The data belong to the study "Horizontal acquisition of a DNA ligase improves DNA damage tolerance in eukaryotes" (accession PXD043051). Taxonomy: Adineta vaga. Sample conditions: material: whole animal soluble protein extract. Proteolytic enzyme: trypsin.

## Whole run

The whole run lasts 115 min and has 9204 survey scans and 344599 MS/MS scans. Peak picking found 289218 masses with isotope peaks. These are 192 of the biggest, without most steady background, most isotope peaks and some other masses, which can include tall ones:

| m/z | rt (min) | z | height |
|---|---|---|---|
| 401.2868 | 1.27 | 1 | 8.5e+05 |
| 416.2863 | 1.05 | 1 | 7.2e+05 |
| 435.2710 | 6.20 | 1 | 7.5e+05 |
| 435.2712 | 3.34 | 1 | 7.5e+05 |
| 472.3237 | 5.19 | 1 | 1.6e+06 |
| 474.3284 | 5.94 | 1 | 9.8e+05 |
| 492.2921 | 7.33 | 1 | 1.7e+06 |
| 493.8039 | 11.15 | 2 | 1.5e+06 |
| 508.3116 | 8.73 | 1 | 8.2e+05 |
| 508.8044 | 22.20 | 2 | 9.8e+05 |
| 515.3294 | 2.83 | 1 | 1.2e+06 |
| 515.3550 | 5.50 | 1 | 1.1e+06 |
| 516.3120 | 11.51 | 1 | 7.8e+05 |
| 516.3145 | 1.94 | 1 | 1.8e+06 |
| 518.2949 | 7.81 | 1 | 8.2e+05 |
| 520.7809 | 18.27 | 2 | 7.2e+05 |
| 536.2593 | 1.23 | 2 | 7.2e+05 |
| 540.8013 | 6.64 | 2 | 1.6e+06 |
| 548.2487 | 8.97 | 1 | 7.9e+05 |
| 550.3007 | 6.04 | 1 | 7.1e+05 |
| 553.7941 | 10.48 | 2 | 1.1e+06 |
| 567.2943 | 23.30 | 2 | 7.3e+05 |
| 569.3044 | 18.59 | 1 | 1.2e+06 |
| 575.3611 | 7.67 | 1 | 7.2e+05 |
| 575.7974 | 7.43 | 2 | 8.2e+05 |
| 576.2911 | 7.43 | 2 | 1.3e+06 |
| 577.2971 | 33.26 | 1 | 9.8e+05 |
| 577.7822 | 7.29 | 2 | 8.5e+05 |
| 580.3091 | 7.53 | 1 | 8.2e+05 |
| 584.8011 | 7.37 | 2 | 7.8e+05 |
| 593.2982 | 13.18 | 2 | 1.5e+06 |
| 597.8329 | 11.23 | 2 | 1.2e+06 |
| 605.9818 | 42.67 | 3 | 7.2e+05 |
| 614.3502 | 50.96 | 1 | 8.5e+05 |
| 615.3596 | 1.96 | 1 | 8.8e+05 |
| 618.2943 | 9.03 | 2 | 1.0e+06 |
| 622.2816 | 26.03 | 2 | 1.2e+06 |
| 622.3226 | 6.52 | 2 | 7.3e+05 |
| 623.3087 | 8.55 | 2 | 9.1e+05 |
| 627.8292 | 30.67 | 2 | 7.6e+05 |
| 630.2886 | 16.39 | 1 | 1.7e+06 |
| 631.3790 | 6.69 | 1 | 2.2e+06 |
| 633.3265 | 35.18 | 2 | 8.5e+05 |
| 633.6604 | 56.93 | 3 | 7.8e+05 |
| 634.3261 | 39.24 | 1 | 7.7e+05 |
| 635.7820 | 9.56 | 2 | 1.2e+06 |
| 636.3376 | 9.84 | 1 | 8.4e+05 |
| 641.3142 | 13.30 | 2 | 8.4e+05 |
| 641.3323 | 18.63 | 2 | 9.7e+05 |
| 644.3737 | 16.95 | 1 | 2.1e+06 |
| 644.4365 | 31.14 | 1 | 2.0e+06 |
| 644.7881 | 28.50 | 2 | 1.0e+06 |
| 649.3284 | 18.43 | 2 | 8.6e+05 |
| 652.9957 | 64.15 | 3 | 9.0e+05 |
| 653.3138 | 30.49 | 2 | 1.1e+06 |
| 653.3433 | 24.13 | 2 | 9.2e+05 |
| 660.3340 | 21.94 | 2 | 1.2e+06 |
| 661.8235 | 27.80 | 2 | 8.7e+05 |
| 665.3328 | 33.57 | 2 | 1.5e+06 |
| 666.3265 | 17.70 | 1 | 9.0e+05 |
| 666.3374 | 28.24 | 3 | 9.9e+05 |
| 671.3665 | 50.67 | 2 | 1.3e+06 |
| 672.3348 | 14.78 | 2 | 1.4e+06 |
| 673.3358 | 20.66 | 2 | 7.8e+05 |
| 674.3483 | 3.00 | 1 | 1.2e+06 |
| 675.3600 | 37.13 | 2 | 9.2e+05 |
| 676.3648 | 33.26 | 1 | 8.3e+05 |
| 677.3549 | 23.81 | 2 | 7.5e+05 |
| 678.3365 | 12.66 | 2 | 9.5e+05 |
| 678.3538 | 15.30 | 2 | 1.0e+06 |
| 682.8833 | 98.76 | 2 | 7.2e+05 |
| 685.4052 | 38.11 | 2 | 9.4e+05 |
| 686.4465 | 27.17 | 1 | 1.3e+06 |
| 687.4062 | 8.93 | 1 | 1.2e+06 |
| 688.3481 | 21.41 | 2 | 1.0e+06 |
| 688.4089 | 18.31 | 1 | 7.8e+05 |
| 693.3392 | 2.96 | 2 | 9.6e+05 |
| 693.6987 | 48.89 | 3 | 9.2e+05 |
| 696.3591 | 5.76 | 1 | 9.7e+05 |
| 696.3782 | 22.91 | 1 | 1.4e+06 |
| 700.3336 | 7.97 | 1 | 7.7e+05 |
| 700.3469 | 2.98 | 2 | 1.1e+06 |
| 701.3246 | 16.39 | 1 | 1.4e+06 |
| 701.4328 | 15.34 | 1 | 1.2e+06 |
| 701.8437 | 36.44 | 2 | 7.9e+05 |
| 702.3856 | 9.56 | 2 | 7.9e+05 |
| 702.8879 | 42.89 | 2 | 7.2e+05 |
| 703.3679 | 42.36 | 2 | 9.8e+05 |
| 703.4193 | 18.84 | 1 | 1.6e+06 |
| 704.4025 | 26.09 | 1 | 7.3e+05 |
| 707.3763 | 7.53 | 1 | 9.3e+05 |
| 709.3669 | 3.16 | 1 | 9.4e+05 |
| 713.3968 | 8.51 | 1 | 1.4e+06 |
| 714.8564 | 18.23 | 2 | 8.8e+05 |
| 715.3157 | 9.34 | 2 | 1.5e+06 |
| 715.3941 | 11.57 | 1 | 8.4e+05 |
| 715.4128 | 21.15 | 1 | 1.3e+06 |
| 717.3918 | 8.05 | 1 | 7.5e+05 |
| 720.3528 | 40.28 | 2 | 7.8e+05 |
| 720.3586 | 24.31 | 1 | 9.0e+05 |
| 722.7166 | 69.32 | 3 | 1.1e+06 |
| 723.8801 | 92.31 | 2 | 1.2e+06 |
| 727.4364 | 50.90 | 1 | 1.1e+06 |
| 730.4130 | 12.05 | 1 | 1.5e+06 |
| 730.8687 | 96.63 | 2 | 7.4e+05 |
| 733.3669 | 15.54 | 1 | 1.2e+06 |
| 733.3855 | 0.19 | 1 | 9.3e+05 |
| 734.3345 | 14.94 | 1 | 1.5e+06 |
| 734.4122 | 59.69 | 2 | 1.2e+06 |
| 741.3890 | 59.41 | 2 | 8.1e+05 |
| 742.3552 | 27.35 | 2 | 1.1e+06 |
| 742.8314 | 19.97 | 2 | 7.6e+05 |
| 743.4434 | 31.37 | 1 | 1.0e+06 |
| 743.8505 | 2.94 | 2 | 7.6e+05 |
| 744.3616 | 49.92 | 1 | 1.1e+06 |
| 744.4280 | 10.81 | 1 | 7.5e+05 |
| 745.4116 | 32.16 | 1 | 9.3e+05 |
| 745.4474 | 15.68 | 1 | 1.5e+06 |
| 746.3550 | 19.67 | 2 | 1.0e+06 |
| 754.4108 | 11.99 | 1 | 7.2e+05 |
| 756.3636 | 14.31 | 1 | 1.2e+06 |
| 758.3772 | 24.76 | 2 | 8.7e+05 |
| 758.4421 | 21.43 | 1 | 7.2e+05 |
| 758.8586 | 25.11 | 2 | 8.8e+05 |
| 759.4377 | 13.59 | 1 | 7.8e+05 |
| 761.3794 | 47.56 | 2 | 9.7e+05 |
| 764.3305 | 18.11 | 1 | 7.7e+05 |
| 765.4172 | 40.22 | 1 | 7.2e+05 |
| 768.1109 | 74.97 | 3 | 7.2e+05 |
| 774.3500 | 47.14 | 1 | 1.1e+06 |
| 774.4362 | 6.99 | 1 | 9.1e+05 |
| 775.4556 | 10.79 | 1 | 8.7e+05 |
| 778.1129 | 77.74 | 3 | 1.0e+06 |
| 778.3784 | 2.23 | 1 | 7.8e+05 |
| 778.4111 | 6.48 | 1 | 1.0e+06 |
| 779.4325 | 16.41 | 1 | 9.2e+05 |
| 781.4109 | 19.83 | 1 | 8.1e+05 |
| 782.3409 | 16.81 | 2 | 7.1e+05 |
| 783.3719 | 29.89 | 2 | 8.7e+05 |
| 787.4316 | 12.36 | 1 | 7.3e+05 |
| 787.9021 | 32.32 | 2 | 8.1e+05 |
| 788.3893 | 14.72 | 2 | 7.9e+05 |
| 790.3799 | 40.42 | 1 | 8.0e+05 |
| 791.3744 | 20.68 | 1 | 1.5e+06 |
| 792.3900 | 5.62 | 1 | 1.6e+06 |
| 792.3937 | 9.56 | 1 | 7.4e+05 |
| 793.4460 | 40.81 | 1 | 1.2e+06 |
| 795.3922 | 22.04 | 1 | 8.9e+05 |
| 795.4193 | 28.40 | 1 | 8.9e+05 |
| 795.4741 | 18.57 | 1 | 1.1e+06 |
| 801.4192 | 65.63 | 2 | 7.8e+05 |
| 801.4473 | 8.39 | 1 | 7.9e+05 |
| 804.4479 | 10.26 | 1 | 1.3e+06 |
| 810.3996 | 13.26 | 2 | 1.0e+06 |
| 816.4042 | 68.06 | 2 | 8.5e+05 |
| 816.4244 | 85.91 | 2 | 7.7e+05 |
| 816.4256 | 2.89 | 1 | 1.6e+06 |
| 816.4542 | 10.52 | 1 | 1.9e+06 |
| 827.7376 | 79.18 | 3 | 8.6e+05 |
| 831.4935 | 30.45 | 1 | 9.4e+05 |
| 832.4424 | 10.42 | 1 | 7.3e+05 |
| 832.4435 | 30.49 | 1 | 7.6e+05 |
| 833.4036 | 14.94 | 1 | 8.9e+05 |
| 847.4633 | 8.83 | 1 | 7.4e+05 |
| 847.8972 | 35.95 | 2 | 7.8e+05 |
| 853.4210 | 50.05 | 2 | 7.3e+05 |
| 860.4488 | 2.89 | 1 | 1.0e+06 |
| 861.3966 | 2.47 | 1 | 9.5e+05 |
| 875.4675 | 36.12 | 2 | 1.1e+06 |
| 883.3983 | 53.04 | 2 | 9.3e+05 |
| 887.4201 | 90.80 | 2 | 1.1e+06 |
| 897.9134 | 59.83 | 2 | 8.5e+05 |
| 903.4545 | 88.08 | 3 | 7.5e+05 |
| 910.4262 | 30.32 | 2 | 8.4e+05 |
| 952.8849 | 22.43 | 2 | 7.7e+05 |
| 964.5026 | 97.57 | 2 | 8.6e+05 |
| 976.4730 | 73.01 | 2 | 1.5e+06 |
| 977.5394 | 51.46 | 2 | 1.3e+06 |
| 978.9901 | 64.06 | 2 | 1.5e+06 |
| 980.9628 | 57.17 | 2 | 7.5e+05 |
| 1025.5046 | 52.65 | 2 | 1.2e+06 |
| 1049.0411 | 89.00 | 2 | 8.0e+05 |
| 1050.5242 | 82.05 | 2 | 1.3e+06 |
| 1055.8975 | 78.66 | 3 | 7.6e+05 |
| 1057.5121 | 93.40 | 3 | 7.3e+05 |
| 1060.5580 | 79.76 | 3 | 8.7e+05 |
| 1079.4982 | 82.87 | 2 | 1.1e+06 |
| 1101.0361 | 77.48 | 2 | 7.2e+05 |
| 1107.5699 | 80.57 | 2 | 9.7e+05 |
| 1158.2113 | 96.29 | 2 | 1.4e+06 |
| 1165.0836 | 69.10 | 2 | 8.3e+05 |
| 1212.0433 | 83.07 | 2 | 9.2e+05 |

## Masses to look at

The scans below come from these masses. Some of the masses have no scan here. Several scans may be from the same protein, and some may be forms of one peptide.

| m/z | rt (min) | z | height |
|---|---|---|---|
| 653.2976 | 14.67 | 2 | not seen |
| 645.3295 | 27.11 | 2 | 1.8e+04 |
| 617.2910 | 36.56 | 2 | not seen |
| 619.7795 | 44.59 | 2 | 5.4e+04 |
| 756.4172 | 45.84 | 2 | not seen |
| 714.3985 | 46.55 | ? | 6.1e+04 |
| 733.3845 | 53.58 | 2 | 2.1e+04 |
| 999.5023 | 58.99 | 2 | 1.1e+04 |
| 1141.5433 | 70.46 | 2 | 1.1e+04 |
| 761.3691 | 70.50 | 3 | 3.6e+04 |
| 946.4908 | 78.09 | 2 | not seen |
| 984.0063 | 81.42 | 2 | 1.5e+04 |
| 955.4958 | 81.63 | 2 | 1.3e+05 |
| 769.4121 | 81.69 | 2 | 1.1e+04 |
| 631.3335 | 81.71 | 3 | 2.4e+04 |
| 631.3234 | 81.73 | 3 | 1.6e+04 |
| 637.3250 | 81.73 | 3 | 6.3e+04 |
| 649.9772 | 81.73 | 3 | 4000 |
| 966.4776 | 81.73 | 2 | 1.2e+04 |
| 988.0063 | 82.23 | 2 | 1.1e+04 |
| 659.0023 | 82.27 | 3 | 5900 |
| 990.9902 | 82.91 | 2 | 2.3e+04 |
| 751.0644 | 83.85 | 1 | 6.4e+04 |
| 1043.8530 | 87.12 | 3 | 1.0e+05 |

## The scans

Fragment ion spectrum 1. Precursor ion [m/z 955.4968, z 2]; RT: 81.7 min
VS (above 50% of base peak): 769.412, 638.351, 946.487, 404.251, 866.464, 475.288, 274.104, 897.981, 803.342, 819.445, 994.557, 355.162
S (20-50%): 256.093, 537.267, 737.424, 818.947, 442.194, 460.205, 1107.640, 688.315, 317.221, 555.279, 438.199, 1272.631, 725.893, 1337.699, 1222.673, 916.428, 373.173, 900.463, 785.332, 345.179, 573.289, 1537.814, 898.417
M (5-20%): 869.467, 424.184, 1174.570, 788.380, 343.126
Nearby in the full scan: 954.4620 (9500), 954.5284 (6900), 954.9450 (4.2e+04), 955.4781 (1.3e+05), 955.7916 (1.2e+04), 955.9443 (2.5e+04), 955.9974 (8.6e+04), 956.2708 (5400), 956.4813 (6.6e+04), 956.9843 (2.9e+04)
Ions assigned: 317.22 is y(3) +LGK; 404.25 is y(4) +S; 475.29 is y(5) +A; 638.35 is y(6) +Y; 737.42 is y(7) +V; 866.46 is y(8) +E; 994.56 is y(9) +K; 1107.64 is y(10) +L; 1222.67 is y(11) +D; 1337.70 is y(12) +D; 725.89 is y(13) 2+ +L; 1537.81 is y(14) +S; 769.41 is y(14) 2+; 818.95 is y(15) 2+ +V; 869.47 is y(16) 2+ +T; 897.98 is y(17) 2+ +G; 274.10 is b(3) +DGT; 373.17 is b(4) +V; 460.21 is b(5) +S; 573.29 is b(6) +L; 688.32 is b(7) +D; 803.34 is b(8) +D; 916.43 is b(9) +L; 1272.63 is b(12) +KEV; 256.09 is b(3)-H2O; 355.16 is b(4)-H2O; 442.19 is b(5)-H2O; 555.28 is b(6)-H2O; 785.33 is b(8)-H2O; 898.42 is b(9)-H2O; 788.38 is b(15)-H2O 2+; 345.18 is a(4); 946.49 is prec-H2O 2+; 819.45 is y(15) 2+ isotope
Peptide matches:
1. DGTVSLDDLKEVYASLGK (firm, 99%)
Protein: EF-hand domain-containing protein (EDS130_LOCUS16871, A0A815PJH3, Adineta ricciae)

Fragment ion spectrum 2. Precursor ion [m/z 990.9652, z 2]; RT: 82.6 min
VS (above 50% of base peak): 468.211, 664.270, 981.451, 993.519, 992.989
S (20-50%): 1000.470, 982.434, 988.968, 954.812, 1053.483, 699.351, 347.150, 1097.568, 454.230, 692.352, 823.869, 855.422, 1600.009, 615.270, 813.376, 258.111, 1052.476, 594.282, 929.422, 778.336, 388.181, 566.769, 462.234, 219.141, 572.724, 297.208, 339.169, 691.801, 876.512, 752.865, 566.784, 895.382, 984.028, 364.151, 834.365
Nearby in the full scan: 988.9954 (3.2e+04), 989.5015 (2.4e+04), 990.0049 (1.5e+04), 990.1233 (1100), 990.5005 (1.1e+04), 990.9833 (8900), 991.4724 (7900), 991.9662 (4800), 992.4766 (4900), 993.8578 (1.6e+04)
Ions assigned: 664.27 is y(5); 339.17 is b(3) +[Gln->pyro-Glu]-QVQ; 468.21 is b(4) +E; 615.27 is b(5) +F; 813.38 is y(13)-NH3 2+; 594.28 is b(10)-NH3 2+; 895.38 is b(15)-NH3 2+; 982.43 is prec-NH3 2+
Peptide matches:
1. [Gln->pyro-Glu]-QVQEFKEAFNLMDQDR (good, 90%)
Protein: EF-hand domain-containing protein (EDS130_LOCUS16871, A0A815PJH3, Adineta ricciae)

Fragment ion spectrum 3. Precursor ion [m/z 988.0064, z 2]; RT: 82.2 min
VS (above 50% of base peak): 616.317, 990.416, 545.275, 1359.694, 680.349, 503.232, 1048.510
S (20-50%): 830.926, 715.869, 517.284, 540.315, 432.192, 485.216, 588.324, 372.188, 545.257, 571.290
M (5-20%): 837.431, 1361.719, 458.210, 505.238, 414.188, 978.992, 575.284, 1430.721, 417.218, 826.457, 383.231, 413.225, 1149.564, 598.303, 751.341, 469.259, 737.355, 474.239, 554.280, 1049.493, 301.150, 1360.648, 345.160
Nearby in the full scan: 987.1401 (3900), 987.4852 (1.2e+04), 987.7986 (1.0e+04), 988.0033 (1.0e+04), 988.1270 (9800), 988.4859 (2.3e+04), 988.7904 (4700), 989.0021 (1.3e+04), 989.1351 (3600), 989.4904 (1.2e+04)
Ions assigned: 469.26 is y(3) +FFR; 737.36 is y(5) +MH; 1048.51 is y(8) +PDV; 1149.56 is y(9) +T; 575.28 is y(9) 2+; 1359.69 is y(11) +PI; 680.35 is y(11) 2+; 1430.72 is y(12) +A; 715.87 is y(12) 2+; 417.22 is b(4); 474.24 is b(5) +G; 545.28 is b(6) +A; 616.32 is b(7) +A; 826.46 is b(9) +PI; 598.30 is b(7)-H2O; 517.28 is a(6); 588.32 is a(7); 978.99 is prec-H2O 2+; 301.15 is internal-TGAA; 383.23 is internal-APIT
Peptide matches:
1. AMITGAAPITPDVMHFFR (good, 90%)
Protein: long-chain-fatty-acid--CoA ligase (XAT740_LOCUS29932, A0A815F5E8, Adineta ricciae)

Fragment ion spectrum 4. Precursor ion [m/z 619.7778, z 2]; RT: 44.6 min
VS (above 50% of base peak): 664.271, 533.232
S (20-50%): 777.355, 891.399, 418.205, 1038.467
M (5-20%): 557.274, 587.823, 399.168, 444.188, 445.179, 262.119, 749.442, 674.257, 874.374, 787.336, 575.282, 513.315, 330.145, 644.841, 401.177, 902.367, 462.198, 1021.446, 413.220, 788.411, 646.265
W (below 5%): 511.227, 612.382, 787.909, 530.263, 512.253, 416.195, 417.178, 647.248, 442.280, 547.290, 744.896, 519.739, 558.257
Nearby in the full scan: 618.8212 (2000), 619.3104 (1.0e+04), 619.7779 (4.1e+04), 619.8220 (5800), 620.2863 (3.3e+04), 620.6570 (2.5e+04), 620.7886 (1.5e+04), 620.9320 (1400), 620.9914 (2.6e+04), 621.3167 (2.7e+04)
Ions assigned: 418.21 is y(3) +QDR; 533.23 is y(4) +D; 664.27 is y(5) +M; 777.36 is y(6) +L; 891.40 is y(7) +N; 1038.47 is y(8) +F; 519.74 is y(8) 2+; 462.20 is b(4); 575.28 is b(5) +L; 401.18 is y(3)-NH3; 646.27 is y(5)-H2O; 647.25 is y(5)-NH3; 874.37 is y(7)-NH3; 1021.45 is y(8)-NH3; 511.23 is y(8)-NH3 2+; 330.15 is b(3)-H2O; 444.19 is b(4)-H2O; 557.27 is b(5)-H2O; 558.26 is b(5)-NH3; 547.29 is a(5); 262.12 is internal-FN
Peptide matches:
1. EAFNLMDQDR (firm, 99%)
Protein: EF-hand domain-containing protein (EDS130_LOCUS16871, A0A815PJH3, Adineta ricciae)

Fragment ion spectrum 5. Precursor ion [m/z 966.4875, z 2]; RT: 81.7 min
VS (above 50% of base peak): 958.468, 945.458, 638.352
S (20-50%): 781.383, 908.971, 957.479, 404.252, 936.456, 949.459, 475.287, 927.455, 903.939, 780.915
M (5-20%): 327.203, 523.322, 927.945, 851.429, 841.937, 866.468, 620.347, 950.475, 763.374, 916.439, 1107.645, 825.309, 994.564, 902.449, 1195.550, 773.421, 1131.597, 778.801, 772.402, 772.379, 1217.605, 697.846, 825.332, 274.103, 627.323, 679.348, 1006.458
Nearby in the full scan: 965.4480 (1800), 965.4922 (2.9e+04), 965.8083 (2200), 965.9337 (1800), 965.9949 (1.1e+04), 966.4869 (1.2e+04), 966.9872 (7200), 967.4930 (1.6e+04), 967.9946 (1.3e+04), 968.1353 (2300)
Compared with scan 1, the neutral mass is about 21.98 Da heavier. Recurring here: scan 1's b(3), y(4), y(5), y(6), y(8), y(9) and y(10). Shifted by that mass, divided by the ion's charge: that scan's b(8) to 825.33, y(17) 2+ to 908.97.
Ions assigned: 404.25 is y(4); 475.29 is y(5) +A; 638.35 is y(6) +Y; 866.47 is y(8) +EV; 994.56 is y(9) +K; 1107.65 is y(10) +L; 908.97 is y(17) 2+; 274.10 is b(3) +DGT; 825.33 is b(8); 1195.55 is b(11) +LKE; 620.35 is y(6)-H2O; 957.48 is prec-H2O 2+
Peptide matches:
1. DGTVSLDDLKEVYASLGK with a sodium ion in place of a proton (+21.982 Da) (unlocalised) (good, 90%)
Protein: EF-hand domain-containing protein (EDS130_LOCUS16871, A0A815PJH3, Adineta ricciae)

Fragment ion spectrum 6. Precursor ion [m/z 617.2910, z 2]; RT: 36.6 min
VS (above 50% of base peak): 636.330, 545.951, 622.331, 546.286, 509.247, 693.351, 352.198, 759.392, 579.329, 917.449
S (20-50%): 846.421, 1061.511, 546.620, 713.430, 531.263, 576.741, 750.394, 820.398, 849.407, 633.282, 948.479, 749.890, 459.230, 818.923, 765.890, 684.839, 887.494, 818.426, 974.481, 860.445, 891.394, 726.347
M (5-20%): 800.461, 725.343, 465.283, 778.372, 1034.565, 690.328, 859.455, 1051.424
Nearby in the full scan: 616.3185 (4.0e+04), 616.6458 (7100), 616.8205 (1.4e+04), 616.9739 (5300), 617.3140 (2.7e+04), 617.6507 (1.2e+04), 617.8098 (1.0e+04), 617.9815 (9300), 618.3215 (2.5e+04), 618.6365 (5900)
Ions assigned: 820.40 is y(7); 917.45 is y(8) +P; 459.23 is y(8) 2+
Peptide matches:
1. MNAPTDC[Carbamidomethyl]VLGR (tentative, 60%)
Protein: Cilia- and flagella-associated protein 61 N-terminal domain-containing protein (EDS130_LOCUS11056, A0A814BI50, Adineta ricciae), if the peptide is right

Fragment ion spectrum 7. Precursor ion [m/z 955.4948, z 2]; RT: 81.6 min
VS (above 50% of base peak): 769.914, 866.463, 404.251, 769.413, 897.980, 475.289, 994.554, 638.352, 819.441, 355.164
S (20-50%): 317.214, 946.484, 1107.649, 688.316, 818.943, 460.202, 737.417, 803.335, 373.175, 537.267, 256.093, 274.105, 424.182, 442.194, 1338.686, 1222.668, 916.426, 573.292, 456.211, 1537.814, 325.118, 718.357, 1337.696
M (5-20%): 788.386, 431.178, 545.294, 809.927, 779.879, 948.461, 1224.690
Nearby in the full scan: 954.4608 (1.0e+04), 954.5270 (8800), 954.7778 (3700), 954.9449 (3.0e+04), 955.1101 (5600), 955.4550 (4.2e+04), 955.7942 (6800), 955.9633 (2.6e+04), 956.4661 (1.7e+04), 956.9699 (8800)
The same precursor as scan 1 and at about the same time. The peaks in common include that scan's y(9), y(10), y(11), y(12), y(14), y(14) 2+, y(15) 2+ and y(17) 2+.
Ions assigned: 317.21 is y(3) +LGK; 404.25 is y(4) +S; 475.29 is y(5) +A; 638.35 is y(6) +Y; 737.42 is y(7) +V; 866.46 is y(8) +E; 994.55 is y(9) +K; 1107.65 is y(10) +L; 1222.67 is y(11) +D; 1337.70 is y(12) +D; 1537.81 is y(14) +SL; 769.41 is y(14) 2+; 818.94 is y(15) 2+ +V; 897.98 is y(17) 2+ +GT; 274.11 is b(3) +DGT; 373.18 is b(4) +V; 460.20 is b(5) +S; 573.29 is b(6) +L; 688.32 is b(7) +D; 803.34 is b(8) +D; 916.43 is b(9) +L; 718.36 is b(13) 2+; 809.93 is y(15)-H2O 2+; 256.09 is b(3)-H2O; 355.16 is b(4)-H2O; 442.19 is b(5)-H2O; 788.39 is b(15)-H2O 2+; 545.29 is a(6); 946.48 is prec-H2O 2+; 431.18 is internal-SLDD; 769.91 is y(14) 2+ isotope; 819.44 is y(15) 2+ isotope
Peptide matches:
1. DGTVSLDDLKEVYASLGK (firm, 99%)
Protein: EF-hand domain-containing protein (EDS130_LOCUS16871, A0A815PJH3, Adineta ricciae)

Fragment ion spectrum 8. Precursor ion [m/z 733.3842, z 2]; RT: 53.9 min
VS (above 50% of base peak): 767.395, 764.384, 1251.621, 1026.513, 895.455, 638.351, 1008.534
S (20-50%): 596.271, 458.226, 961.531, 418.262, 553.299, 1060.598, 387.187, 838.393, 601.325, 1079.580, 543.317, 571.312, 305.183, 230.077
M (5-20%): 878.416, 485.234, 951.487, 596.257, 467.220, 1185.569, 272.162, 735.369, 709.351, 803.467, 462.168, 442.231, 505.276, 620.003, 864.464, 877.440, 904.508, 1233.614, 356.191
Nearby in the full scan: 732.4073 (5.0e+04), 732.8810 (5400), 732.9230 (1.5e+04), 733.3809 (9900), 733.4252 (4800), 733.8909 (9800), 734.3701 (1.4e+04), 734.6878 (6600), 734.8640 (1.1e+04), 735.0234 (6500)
Ions assigned: 305.18 is y(3) +ASK; 418.26 is y(4) +I; 638.35 is y(6) +GY; 767.40 is y(7) +E; 895.46 is y(8) +Q; 1008.53 is y(9) +L; 1079.58 is y(10) +A; 1251.62 is y(12) +GD; 272.16 is b(3) +TLG; 387.19 is b(4) +D; 458.23 is b(5) +A; 571.31 is b(6) +L; 877.44 is y(8)-H2O; 878.42 is y(8)-NH3; 1233.61 is y(12)-H2O; 553.30 is b(6)-H2O; 543.32 is a(6); 442.23 is internal-ALQE
Peptide matches:
1. TLGDALQEGYIASK (firm, 99%)
Protein: long-chain-fatty-acid--CoA ligase (XAT740_LOCUS29932, A0A815F5E8, Adineta ricciae)

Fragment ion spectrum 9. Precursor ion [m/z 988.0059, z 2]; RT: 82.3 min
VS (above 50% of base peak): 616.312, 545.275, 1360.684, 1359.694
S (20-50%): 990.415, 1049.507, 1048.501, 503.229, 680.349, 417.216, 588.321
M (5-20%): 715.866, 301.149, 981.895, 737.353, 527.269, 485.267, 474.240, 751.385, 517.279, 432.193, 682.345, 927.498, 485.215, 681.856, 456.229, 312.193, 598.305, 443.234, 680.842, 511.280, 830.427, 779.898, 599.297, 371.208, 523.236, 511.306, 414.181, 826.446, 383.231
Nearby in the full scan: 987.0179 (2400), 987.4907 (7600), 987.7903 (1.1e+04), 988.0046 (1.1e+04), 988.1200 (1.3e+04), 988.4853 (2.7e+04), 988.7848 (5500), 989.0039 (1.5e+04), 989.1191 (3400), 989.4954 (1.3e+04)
The same precursor as scan 3 and at about the same time. Recurring here: that scan's b(6), b(7), b(9), y(5), y(8), y(11), y(11) 2+ and y(12) 2+.
Ions assigned: 737.35 is y(5); 1048.50 is y(8) +PDV; 1359.69 is y(11) +PIT; 680.35 is y(11) 2+; 715.87 is y(12) 2+ +A; 751.39 is y(13) 2+ +A; 779.90 is y(14) 2+ +G; 830.43 is y(15) 2+ +T; 417.22 is b(4); 474.24 is b(5) +G; 545.28 is b(6) +A; 616.31 is b(7) +A; 826.45 is b(9) +PI; 927.50 is b(10) +T; 456.23 is b(5)-H2O; 527.27 is b(6)-H2O; 598.31 is b(7)-H2O; 517.28 is a(6); 588.32 is a(7); 301.15 is internal-TGAA; 312.19 is internal-PIT; 383.23 is internal-APIT; 1049.51 is y(8) isotope
Peptide matches:
1. AMITGAAPITPDVMHFFR (good, 90%)
Protein: long-chain-fatty-acid--CoA ligase (XAT740_LOCUS29932, A0A815F5E8, Adineta ricciae)

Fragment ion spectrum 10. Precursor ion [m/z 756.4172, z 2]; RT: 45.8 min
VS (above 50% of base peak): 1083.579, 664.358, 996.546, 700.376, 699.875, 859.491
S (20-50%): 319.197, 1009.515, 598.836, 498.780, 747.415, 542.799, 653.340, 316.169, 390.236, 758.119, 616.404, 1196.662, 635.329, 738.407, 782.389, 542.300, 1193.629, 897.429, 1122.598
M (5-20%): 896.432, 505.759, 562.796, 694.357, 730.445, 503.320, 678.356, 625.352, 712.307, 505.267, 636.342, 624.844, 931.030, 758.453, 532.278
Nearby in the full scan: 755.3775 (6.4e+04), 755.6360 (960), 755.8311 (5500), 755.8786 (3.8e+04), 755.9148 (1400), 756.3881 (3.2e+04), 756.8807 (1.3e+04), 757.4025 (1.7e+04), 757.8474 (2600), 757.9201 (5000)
Ions assigned: 319.20 is y(3) +ATK; 390.24 is y(4) +A; 503.32 is y(5) +L; 616.40 is y(6) +L; 730.45 is y(7) +N; 859.49 is y(8) +E; 996.55 is y(9) +H; 498.78 is y(9) 2+; 1083.58 is y(10) +S; 542.30 is y(10) 2+; 1196.66 is y(11) +L; 598.84 is y(11) 2+; 664.36 is y(12) 2+ +M; 699.88 is y(13) 2+ +A; 316.17 is b(3) +IAM; 653.34 is b(6) +LSH; 782.39 is b(7) +E; 896.43 is b(8) +N; 1009.52 is b(9) +L; 505.27 is b(9) 2+; 1122.60 is b(10) +L; 1193.63 is b(11) +A; 635.33 is b(6)-H2O; 625.35 is a(6); 747.42 is prec-H2O 2+; 700.38 is y(13) 2+ isotope; 897.43 is b(8) isotope
Peptide matches:
1. IAMLSHENLLAATK (good, 85%)

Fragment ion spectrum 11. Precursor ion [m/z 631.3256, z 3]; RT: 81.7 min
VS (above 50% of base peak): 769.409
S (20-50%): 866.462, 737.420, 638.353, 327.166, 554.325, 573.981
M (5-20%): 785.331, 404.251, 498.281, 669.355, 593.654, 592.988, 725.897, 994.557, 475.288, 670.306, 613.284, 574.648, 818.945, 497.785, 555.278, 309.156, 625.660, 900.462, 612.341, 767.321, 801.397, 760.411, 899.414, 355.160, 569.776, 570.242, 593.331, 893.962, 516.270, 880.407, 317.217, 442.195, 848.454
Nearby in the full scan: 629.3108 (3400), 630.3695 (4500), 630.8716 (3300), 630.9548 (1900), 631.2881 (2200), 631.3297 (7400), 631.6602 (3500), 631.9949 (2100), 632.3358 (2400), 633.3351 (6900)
Relative to scan 7, this peptide measures about 18.02 Da lighter. The peaks in common include that scan's y(4), y(5), y(6), y(7), y(8), y(9), y(14) 2+ and y(15) 2+. Moved by the same mass: scan 7's b(4) to 355.16, b(6) to 555.28, b(7) to 670.31, b(8) to 785.33.
Ions assigned: 317.22 is y(3) +LGK; 404.25 is y(4) +S; 475.29 is y(5) +A; 638.35 is y(6) +Y; 737.42 is y(7) +V; 866.46 is y(8) +E; 994.56 is y(9) +K; 497.79 is y(9) 2+; 554.33 is y(10) 2+ +L; 669.36 is y(12) 2+ +DD; 725.90 is y(13) 2+ +L; 769.41 is y(14) 2+ +S; 818.95 is y(15) 2+ +V; 573.98 is y(16) 3+ +T[Dehydrated]; 592.99 is y(17) 3+ +G; 355.16 is b(4); 442.20 is b(5) +S; 555.28 is b(6) +L; 670.31 is b(7) +D; 785.33 is b(8) +D; 848.45 is y(8)-H2O; 760.41 is y(14)-H2O 2+; 767.32 is b(8)-H2O; 880.41 is b(9)-H2O; 327.17 is a(4)
Peptide matches:
1. DGT[Dehydrated]VSLDDLKEVYASLGK (tentative, 55%)
2. D[Dehydrated]GTVSLDDLKEVYASLGK (speculative, 30%)
Protein: EF-hand domain-containing protein (EDS130_LOCUS16871, A0A815PJH3, Adineta ricciae)

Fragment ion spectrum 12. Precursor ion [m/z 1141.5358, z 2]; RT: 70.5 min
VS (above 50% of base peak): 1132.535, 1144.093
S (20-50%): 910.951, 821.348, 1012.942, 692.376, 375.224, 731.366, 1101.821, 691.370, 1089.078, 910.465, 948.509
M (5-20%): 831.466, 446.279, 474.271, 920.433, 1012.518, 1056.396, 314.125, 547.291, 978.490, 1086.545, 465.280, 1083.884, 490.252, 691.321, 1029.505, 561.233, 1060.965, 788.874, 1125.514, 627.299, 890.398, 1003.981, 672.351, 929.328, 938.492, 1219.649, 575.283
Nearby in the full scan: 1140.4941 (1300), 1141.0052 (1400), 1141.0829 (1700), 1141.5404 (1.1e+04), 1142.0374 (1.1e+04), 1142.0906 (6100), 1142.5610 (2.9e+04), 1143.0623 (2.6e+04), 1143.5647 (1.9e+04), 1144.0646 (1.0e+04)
Ions assigned: 375.22 is y(3) +DLK; 490.25 is y(4) +D; 731.37 is y(13) 2+; 788.87 is y(14) 2+ +D; 910.95 is y(16) 2+ +LM; 575.28 is b(5); 821.35 is b(7) +MD; 672.35 is y(6)-H2O; 547.29 is a(5); 1132.54 is prec-H2O 2+
Peptide matches:
1. EAFNLMDQDRDGTVSLDDLK (good, 90%)
Protein: EF-hand domain-containing protein (EDS130_LOCUS16871, A0A815PJH3, Adineta ricciae)

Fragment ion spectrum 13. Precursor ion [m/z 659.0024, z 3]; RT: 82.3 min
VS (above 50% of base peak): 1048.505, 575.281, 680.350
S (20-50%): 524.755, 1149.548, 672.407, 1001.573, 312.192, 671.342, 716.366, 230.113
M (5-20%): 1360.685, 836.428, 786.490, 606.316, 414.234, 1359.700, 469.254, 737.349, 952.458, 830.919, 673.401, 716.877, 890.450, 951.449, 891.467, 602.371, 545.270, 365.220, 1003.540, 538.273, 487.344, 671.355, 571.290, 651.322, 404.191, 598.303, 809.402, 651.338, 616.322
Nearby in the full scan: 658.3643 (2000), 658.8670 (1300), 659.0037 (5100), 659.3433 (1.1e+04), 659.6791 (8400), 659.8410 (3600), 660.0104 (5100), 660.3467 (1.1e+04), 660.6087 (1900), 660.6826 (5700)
Same neutral mass as scan 9, in a different charge state and at about the same time. Recurring here: scan 9's b(6), b(7), y(5), y(8), y(11) and y(11) 2+.
Ions assigned: 469.25 is y(3) +FFR; 606.32 is y(4) +H; 737.35 is y(5) +M; 836.43 is y(6) +V; 951.45 is y(7) +D; 1048.51 is y(8) +P; 524.76 is y(8) 2+; 1149.55 is y(9) +T; 575.28 is y(9) 2+; 1359.70 is y(11) +PI; 680.35 is y(11) 2+; 545.27 is b(6); 616.32 is b(7) +A; 671.34 is y(11)-H2O 2+; 598.30 is b(7)-H2O; 230.11 is internal-TGA; 312.19 is internal-PIT
Peptide matches:
1. AMITGAAPITPDVMHFFR (firm, 99%)
Protein: long-chain-fatty-acid--CoA ligase (XAT740_LOCUS29932, A0A815F5E8, Adineta ricciae)

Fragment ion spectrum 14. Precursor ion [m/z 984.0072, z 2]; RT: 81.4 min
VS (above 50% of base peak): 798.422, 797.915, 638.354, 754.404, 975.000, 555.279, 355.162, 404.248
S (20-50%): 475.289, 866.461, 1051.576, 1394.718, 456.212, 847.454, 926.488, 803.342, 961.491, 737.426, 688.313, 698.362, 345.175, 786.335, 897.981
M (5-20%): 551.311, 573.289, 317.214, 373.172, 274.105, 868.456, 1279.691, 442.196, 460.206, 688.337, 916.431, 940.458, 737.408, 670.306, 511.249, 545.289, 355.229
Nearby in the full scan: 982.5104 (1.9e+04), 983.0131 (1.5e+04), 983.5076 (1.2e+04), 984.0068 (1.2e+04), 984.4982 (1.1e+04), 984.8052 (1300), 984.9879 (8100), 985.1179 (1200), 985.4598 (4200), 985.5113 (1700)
Against scan 1, the neutral mass is about 57.02 Da heavier. The peaks in common include that scan's b(8), b(9), y(3), y(4), y(5), y(6), y(7) and y(8). Shifted by that mass, divided by the ion's charge: that scan's y(9) to 1051.58, y(11) to 1279.69, y(12) to 1394.72, y(13) 2+ to 754.40, y(14) 2+ to 797.92.
Ions assigned: 317.21 is y(3) +LGK; 404.25 is y(4) +S; 475.29 is y(5) +A; 638.35 is y(6) +Y; 737.43 is y(7) +V; 866.46 is y(8) +E; 1051.58 is y(9) +K[Carbamidomethyl]; 1279.69 is y(11) +DL; 1394.72 is y(12) +D; 754.40 is y(13) 2+ +L; 797.92 is y(14) 2+ +S; 847.45 is y(15) 2+ +V; 897.98 is y(16) 2+ +T; 926.49 is y(17) 2+ +G; 274.11 is b(3) +DGT; 373.17 is b(4) +V; 460.21 is b(5) +S; 573.29 is b(6) +L; 688.31 is b(7) +D; 803.34 is b(8) +D; 916.43 is b(9) +L; 355.16 is b(4)-H2O; 442.20 is b(5)-H2O; 555.28 is b(6)-H2O; 670.31 is b(7)-H2O; 345.18 is a(4); 975.00 is prec-H2O 2+; 798.42 is y(14) 2+ isotope
Peptide matches:
1. DGTVSLDDLK[Carbamidomethyl]EVYASLGK (good, 90%)
Protein: EF-hand domain-containing protein (EDS130_LOCUS16871, A0A815PJH3, Adineta ricciae)

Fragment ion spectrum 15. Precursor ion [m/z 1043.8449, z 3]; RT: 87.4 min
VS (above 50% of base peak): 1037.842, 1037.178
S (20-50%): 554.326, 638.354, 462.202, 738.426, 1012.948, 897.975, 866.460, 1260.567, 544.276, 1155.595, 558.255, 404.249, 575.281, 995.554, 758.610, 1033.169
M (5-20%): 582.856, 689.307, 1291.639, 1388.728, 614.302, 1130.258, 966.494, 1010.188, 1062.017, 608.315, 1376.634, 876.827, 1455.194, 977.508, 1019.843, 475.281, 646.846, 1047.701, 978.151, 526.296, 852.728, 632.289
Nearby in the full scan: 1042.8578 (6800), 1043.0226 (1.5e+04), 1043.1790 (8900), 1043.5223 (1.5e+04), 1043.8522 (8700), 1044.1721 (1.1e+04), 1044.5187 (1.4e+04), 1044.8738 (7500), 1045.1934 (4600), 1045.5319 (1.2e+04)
Against scan 14, the neutral mass is about 1162.51 Da heavier. The peaks in common include scan 14's y(4), y(5), y(6) and y(8).
Ions assigned: 404.25 is y(4); 475.28 is y(5) +A; 638.35 is y(6) +Y; 866.46 is y(8) +EV; 554.33 is y(10) 2+ +LK; 897.98 is y(17) 2+; 462.20 is b(4); 575.28 is b(5) +L; 558.26 is b(5)-NH3; 689.31 is b(6)-NH3; 1455.19 is b(26)-NH3 2+; 1037.84 is prec-H2O 3+
Peptide matches:
1. EAFNLMDQDRDGTVSLDDLKEVYASLGK (good, 90%)
Protein: EF-hand domain-containing protein (EDS130_LOCUS16871, A0A815PJH3, Adineta ricciae)

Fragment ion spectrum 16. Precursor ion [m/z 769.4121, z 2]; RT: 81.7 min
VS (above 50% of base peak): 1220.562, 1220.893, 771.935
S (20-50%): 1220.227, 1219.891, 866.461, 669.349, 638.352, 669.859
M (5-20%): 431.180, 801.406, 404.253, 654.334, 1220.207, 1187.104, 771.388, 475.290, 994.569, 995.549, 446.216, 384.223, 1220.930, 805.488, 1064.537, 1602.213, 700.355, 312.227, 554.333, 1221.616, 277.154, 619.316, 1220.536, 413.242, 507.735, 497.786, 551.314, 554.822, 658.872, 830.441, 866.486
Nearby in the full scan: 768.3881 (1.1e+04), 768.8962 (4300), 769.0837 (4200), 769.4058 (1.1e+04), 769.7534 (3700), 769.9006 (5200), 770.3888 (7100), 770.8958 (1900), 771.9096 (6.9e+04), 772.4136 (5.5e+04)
Compared with scan 7, the neutral mass is about 372.17 Da lighter. Recurring here: scan 7's y(4), y(5), y(6), y(8) and y(9). Moved by the same mass: scan 7's b(8) to 431.18 (b(4) here).
Ions assigned: 404.25 is y(4); 475.29 is y(5) +A; 638.35 is y(6) +Y; 866.46 is y(8) +EV; 994.57 is y(9) +K; 497.79 is y(9) 2+; 554.33 is y(10) 2+ +L; 669.35 is y(12) 2+ +DD; 431.18 is b(4); 801.41 is b(7) +LKE; 1221.62 is b(11); 654.33 is b(6)-H2O
Peptide matches:
1. SLDDLKEVYASLGK (firm, 99%)
Protein: EF-hand domain-containing protein (EDS130_LOCUS16871, A0A815PJH3, Adineta ricciae)

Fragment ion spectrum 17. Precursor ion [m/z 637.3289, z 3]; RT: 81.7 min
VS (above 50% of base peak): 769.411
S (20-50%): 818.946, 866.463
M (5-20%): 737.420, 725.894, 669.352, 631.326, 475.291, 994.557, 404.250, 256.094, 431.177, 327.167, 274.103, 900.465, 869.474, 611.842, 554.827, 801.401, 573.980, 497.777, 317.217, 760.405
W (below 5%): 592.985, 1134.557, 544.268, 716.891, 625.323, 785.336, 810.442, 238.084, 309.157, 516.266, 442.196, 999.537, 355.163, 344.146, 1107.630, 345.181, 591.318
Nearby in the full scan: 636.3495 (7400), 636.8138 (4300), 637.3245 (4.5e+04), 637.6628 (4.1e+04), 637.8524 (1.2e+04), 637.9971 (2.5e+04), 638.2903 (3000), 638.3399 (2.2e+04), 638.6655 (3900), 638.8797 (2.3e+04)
The same neutral mass as scan 7, at another charge and at about the same time. Shared peaks include scan 7's y(4), y(5), y(7), y(8), y(9), y(10), y(14) 2+ and y(15) 2+.
Ions assigned: 317.22 is y(3) +LGK; 404.25 is y(4) +S; 475.29 is y(5) +A; 737.42 is y(7) +VY; 866.46 is y(8) +E; 994.56 is y(9) +K; 497.78 is y(9) 2+; 1107.63 is y(10) +L; 611.84 is y(11) 2+ +D; 669.35 is y(12) 2+ +D; 725.89 is y(13) 2+ +L; 769.41 is y(14) 2+ +S; 818.95 is y(15) 2+ +V; 869.47 is y(16) 2+ +T; 274.10 is b(3) +DGT; 716.89 is y(13)-H2O 2+; 760.41 is y(14)-H2O 2+; 810.44 is y(15)-NH3 2+; 256.09 is b(3)-H2O; 355.16 is b(4)-H2O; 442.20 is b(5)-H2O; 785.34 is b(8)-H2O; 631.33 is prec-H2O 3+; 344.15 is internal-LDD; 431.18 is internal-SLDD
Peptide matches:
1. DGTVSLDDLKEVYASLGK (firm, 99%)
Protein: EF-hand domain-containing protein (EDS130_LOCUS16871, A0A815PJH3, Adineta ricciae)

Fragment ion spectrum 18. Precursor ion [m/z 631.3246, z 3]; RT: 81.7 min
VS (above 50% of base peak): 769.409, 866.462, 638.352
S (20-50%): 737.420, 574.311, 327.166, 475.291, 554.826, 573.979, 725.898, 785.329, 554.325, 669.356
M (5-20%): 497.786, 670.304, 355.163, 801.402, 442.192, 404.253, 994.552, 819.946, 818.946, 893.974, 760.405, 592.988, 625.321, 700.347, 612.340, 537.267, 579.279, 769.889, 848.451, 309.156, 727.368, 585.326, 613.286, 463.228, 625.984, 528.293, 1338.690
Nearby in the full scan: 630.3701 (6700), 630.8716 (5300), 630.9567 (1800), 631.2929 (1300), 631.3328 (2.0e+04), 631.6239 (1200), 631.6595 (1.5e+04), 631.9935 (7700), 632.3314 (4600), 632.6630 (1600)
Compared with scan 17, the neutral mass is about 18.01 Da lighter. The peaks in common include scan 17's y(7), y(8), y(9), y(9) 2+, y(12) 2+, y(13) 2+, y(14) 2+ and y(15) 2+.
Ions assigned: 404.25 is y(4); 475.29 is y(5) +A; 638.35 is y(6) +Y; 737.42 is y(7) +V; 866.46 is y(8) +E; 994.55 is y(9) +K; 497.79 is y(9) 2+; 554.33 is y(10) 2+ +L; 669.36 is y(12) 2+ +DD; 725.90 is y(13) 2+ +L; 769.41 is y(14) 2+ +S; 818.95 is y(15) 2+ +V; 573.98 is y(16) 3+ +T[Dehydrated]; 592.99 is y(17) 3+ +G; 355.16 is b(4); 442.19 is b(5) +S; 670.30 is b(7) +LD; 785.33 is b(8) +D; 848.45 is y(8)-H2O; 760.41 is y(14)-H2O 2+; 537.27 is b(6)-H2O; 700.35 is b(13)-H2O 2+; 327.17 is a(4); 625.32 is prec-H2O 3+; 554.83 is y(10) 2+ isotope; 574.31 is y(16) 3+ isotope
Peptide matches:
1. DGT[Dehydrated]VSLDDLKEVYASLGK (tentative, 55%)
2. D[Dehydrated]GTVSLDDLKEVYASLGK (speculative, 30%)
Protein: EF-hand domain-containing protein (EDS130_LOCUS16871, A0A815PJH3, Adineta ricciae)

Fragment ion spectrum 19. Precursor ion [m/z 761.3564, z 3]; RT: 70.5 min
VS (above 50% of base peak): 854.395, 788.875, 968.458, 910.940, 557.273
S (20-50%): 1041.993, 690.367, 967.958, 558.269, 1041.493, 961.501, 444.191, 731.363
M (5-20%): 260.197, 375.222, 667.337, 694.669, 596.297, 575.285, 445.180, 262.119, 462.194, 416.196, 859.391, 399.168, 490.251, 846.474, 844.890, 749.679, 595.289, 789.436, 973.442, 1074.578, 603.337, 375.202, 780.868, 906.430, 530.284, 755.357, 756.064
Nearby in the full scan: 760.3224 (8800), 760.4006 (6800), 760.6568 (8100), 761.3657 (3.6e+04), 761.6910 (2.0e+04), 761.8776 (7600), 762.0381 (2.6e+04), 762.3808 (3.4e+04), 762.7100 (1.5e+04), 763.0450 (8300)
The same neutral mass as scan 12, at another charge and at about the same time. Recurring here: that scan's b(5), y(3), y(4), y(13) 2+, y(14) 2+ and y(16) 2+.
Ions assigned: 260.20 is y(2) +LK; 375.22 is y(3) +D; 490.25 is y(4) +D; 603.34 is y(5) +L; 690.37 is y(6) +S; 789.44 is y(7) +V; 667.34 is y(12) 2+; 731.36 is y(13) 2+ +Q; 788.88 is y(14) 2+ +D; 854.40 is y(15) 2+ +M; 910.94 is y(16) 2+ +L; 967.96 is y(17) 2+ +N; 1041.49 is y(18) 2+ +F; 694.67 is y(18) 3+; 462.19 is b(4); 575.29 is b(5) +L; 444.19 is b(4)-H2O; 557.27 is b(5)-H2O; 755.36 is prec-H2O 3+; 262.12 is internal-FN; 375.20 is internal-FNL; 968.46 is y(17) 2+ isotope; 1041.99 is y(18) 2+ isotope
Peptide matches:
1. EAFNLMDQDRDGTVSLDDLK (firm, 99%)
Protein: EF-hand domain-containing protein (EDS130_LOCUS16871, A0A815PJH3, Adineta ricciae)

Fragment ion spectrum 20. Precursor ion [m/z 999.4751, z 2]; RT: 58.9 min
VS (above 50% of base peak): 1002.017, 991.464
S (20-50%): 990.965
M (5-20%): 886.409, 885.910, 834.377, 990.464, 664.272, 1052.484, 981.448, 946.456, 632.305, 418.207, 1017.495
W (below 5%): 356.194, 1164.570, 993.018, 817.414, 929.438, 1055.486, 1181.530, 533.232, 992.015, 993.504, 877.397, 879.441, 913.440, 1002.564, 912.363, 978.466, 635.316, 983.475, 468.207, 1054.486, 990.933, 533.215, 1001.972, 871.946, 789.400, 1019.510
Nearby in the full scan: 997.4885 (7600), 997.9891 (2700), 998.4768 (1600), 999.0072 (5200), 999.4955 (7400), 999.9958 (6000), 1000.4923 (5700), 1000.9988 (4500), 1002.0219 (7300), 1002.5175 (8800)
Compared with scan 2, the neutral mass is about 17.02 Da heavier. Recurring here: that scan's y(5). Moved by the same mass: that scan's b(3) to 356.19, b(5) to 632.31.
Ions assigned: 418.21 is y(3) +QDR; 533.23 is y(4) +D; 664.27 is y(5) +M; 885.91 is y(14) 2+; 356.19 is b(3) +QVQ; 632.31 is b(5) +EF; 877.40 is y(14)-NH3 2+; 468.21 is b(4)-NH3; 990.46 is prec-H2O 2+; 990.97 is prec-NH3 2+; 886.41 is y(14) 2+ isotope; 991.46 is prec-NH3 2+ isotope
Peptide matches:
1. QVQEFKEAFNLMDQDR (good, 90%)
Protein: EF-hand domain-containing protein (EDS130_LOCUS16871, A0A815PJH3, Adineta ricciae)

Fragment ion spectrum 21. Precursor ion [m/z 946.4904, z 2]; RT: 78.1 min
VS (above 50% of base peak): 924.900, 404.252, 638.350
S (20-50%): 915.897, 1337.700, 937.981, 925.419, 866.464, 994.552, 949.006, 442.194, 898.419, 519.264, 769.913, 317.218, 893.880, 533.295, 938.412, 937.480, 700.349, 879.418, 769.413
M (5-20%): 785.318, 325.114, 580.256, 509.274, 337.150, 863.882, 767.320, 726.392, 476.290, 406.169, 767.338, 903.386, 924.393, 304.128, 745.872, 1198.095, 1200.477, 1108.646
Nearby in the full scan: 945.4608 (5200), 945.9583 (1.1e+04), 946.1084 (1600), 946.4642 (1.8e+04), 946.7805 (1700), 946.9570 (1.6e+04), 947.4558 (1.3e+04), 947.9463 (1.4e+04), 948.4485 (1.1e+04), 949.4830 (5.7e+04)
Relative to scan 17, the neutral mass is about 18.00 Da lighter. The peaks in common include scan 17's y(3), y(4), y(8), y(9) and y(14) 2+.
Ions assigned: 317.22 is y(3) +LGK; 404.25 is y(4) +S; 638.35 is y(6) +YA; 866.46 is y(8) +EV; 994.55 is y(9) +K; 1337.70 is y(12) +DDL; 769.41 is y(14) 2+ +SL; 442.19 is b(5); 898.42 is b(9); 337.15 is b(4)-H2O; 767.32 is b(8)-H2O; 700.35 is b(13)-H2O 2+; 937.48 is prec-H2O 2+; 937.98 is prec-NH3 2+; 769.91 is y(14) 2+ isotope
Peptide matches:
1. DGT[Dehydrated]VSLDDLKEVYASLGK (tentative, 55%)
2. D[Dehydrated]GTVSLDDLKEVYASLGK (speculative, 30%)
Protein: EF-hand domain-containing protein (EDS130_LOCUS16871, A0A815PJH3, Adineta ricciae)

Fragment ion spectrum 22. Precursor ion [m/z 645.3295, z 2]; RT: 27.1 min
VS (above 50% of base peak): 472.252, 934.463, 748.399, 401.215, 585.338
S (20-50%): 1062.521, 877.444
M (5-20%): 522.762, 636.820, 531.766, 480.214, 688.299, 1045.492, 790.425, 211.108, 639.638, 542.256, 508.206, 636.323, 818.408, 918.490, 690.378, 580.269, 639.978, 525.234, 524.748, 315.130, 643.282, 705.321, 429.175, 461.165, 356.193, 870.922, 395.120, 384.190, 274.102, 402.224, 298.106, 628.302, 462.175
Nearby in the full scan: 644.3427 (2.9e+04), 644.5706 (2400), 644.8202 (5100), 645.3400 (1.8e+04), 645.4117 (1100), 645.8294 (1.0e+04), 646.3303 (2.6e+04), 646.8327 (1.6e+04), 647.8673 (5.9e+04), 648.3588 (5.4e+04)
Ions assigned: 401.22 is y(3) +PER; 472.25 is y(4) +A; 585.34 is y(5) +I; 748.40 is y(6) +Y; 877.44 is y(7) +E; 934.46 is y(8) +G; 1062.52 is y(9) +Q; 531.77 is y(9) 2+; 356.19 is b(3) +LNQ; 542.26 is b(5) +GE; 705.32 is b(6) +Y; 818.41 is b(7) +I; 384.19 is y(3)-NH3; 1045.49 is y(9)-NH3; 522.76 is y(9)-H2O 2+; 580.27 is y(10)-NH3 2+; 211.11 is b(2)-NH3; 525.23 is b(5)-NH3; 688.30 is b(6)-NH3; 636.32 is prec-H2O 2+; 636.82 is prec-NH3 2+; 315.13 is internal-QGE; 429.18 is internal-NQGE
Peptide matches:
1. LNQGEYIAPER (firm, 99%)
Protein: a variant or close relative of long-chain-fatty-acid--CoA ligase (XAT740_LOCUS29932, A0A815F5E8, Adineta ricciae)

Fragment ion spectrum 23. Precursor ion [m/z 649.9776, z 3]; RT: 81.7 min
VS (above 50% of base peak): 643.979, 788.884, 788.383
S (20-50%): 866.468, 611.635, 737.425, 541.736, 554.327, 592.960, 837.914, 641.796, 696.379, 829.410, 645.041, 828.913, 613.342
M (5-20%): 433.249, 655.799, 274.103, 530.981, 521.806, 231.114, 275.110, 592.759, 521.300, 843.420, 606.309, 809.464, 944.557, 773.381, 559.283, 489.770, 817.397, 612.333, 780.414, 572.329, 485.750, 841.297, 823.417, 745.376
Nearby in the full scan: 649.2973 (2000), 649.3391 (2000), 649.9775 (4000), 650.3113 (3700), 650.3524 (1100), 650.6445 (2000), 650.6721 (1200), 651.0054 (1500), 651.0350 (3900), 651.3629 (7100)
Ions assigned: 737.43 is y(7); 866.47 is y(8) +E; 554.33 is y(10) 2+ +LK; 788.38 is y(14) 2+; 837.91 is y(15) 2+ +V; 274.10 is b(3) +DGT; 841.30 is b(8); 541.74 is b(10) 2+ +LK; 655.80 is b(12) 2+ +EV; 828.91 is y(15)-H2O 2+; 829.41 is y(15)-NH3 2+; 643.98 is prec-H2O 3+; 788.88 is y(14) 2+ isotope
Peptide matches:
1. DGTVSLDDLKEVYASLGK + a calcium ion in place of two protons (+37.947 Da) (site open) (tentative, 40%)
Protein: EF-hand domain-containing protein (EDS130_LOCUS16871, A0A815PJH3, Adineta ricciae), if the peptide is right

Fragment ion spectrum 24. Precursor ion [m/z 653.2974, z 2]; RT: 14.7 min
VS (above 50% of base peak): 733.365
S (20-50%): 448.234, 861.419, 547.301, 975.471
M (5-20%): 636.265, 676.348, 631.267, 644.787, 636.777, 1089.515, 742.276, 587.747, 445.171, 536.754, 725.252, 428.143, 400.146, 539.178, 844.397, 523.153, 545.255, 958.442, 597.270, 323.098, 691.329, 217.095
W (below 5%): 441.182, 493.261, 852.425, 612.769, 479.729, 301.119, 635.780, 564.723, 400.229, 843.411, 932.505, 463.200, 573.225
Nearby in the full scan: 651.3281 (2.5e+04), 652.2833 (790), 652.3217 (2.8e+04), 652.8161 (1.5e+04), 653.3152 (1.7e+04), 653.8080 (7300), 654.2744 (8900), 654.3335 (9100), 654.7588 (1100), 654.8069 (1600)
Ions assigned: 448.23 is y(3) +C[Carbamidomethyl]IR; 547.30 is y(4) +V; 676.35 is y(5) +E; 733.37 is y(6) +G; 861.42 is y(7) +Q; 975.47 is y(8) +N; 1089.52 is y(9) +N; 545.26 is y(9) 2+; 445.17 is b(4); 573.23 is b(5) +Q; 843.41 is y(7)-H2O; 844.40 is y(7)-NH3; 958.44 is y(8)-NH3; 479.73 is y(8)-NH3 2+; 536.75 is y(9)-NH3 2+; 428.14 is b(4)-NH3; 742.28 is b(7)-NH3; 644.79 is prec-NH3 2+
Peptide matches:
1. SENNQGEVC[Carbamidomethyl]IR (firm, 99%)
Protein: long-chain-fatty-acid--CoA ligase (XAT740_LOCUS29932, A0A815F5E8, Adineta ricciae)

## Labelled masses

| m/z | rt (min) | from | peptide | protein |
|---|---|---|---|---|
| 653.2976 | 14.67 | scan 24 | SENNQGEVC[Carbamidomethyl]IR | long-chain-fatty-acid--CoA ligase (A0A815F5E8) |
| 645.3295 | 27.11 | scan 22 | LNQGEYIAPER | a variant or close relative of long-chain-fatty-acid--CoA ligase (A0A815F5E8) |
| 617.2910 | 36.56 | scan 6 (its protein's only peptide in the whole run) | MNAPTDC[Carbamidomethyl]VLGR (uncertain) | Cilia- and flagella-associated protein 61 N-terminal domain-containing protein (A0A814BI50), if the peptide is right (rests on one peptide) |
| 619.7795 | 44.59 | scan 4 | EAFNLMDQDR | EF-hand domain-containing protein (A0A815PJH3) |
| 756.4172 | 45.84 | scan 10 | IAMLSHENLLAATK | - |
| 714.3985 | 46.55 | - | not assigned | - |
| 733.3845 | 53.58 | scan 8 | TLGDALQEGYIASK | long-chain-fatty-acid--CoA ligase (A0A815F5E8) |
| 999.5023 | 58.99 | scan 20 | QVQEFKEAFNLMDQDR | EF-hand domain-containing protein (A0A815PJH3) |
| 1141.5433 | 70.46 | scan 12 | EAFNLMDQDRDGTVSLDDLK | EF-hand domain-containing protein (A0A815PJH3) |
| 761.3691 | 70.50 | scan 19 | EAFNLMDQDRDGTVSLDDLK | EF-hand domain-containing protein (A0A815PJH3) |
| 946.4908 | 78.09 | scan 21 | DGT[Dehydrated]VSLDDLKEVYASLGK (site uncertain) | EF-hand domain-containing protein (A0A815PJH3) |
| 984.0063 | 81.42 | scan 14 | DGTVSLDDLK[Carbamidomethyl]EVYASLGK | EF-hand domain-containing protein (A0A815PJH3) |
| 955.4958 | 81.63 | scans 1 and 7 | DGTVSLDDLKEVYASLGK | EF-hand domain-containing protein (A0A815PJH3) |
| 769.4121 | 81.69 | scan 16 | SLDDLKEVYASLGK | EF-hand domain-containing protein (A0A815PJH3) |
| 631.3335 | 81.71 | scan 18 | DGT[Dehydrated]VSLDDLKEVYASLGK (site uncertain) | EF-hand domain-containing protein (A0A815PJH3) |
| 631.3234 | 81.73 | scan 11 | DGT[Dehydrated]VSLDDLKEVYASLGK (site uncertain) | EF-hand domain-containing protein (A0A815PJH3) |
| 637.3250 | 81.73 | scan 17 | DGTVSLDDLKEVYASLGK | EF-hand domain-containing protein (A0A815PJH3) |
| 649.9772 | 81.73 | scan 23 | DGTVSLDDLKEVYASLGK with a calcium ion in place of two protons (+37.947 Da) (unlocalised) (only a guess) | EF-hand domain-containing protein (A0A815PJH3), if the peptide is right |
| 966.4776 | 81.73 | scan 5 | DGTVSLDDLKEVYASLGK plus a sodium ion in place of a proton (+21.982 Da), site not determined | EF-hand domain-containing protein (A0A815PJH3) |
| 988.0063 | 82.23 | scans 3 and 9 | AMITGAAPITPDVMHFFR | long-chain-fatty-acid--CoA ligase (A0A815F5E8) |
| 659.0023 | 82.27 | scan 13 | AMITGAAPITPDVMHFFR | long-chain-fatty-acid--CoA ligase (A0A815F5E8) |
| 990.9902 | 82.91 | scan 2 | [Gln->pyro-Glu]-QVQEFKEAFNLMDQDR | EF-hand domain-containing protein (A0A815PJH3) |
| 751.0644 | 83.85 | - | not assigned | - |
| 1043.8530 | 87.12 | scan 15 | EAFNLMDQDRDGTVSLDDLKEVYASLGK | EF-hand domain-containing protein (A0A815PJH3) |

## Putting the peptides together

- Scans 1, 2, 4, 5, 7, 11, 12, 14, 15, 16, 17, 18, 19, 20 and 21: 6 peptides of EF-hand domain-containing protein (EDS130_LOCUS16871, A0A815PJH3, Adineta ricciae). These scans cover residues 25-58 of its 168 residues. Scan 23 may belong here too.
- Scans 3, 8, 9, 13, 22 and 24: 4 peptides of long-chain-fatty-acid--CoA ligase (XAT740_LOCUS29932, A0A815F5E8, Adineta ricciae) or of its close relatives.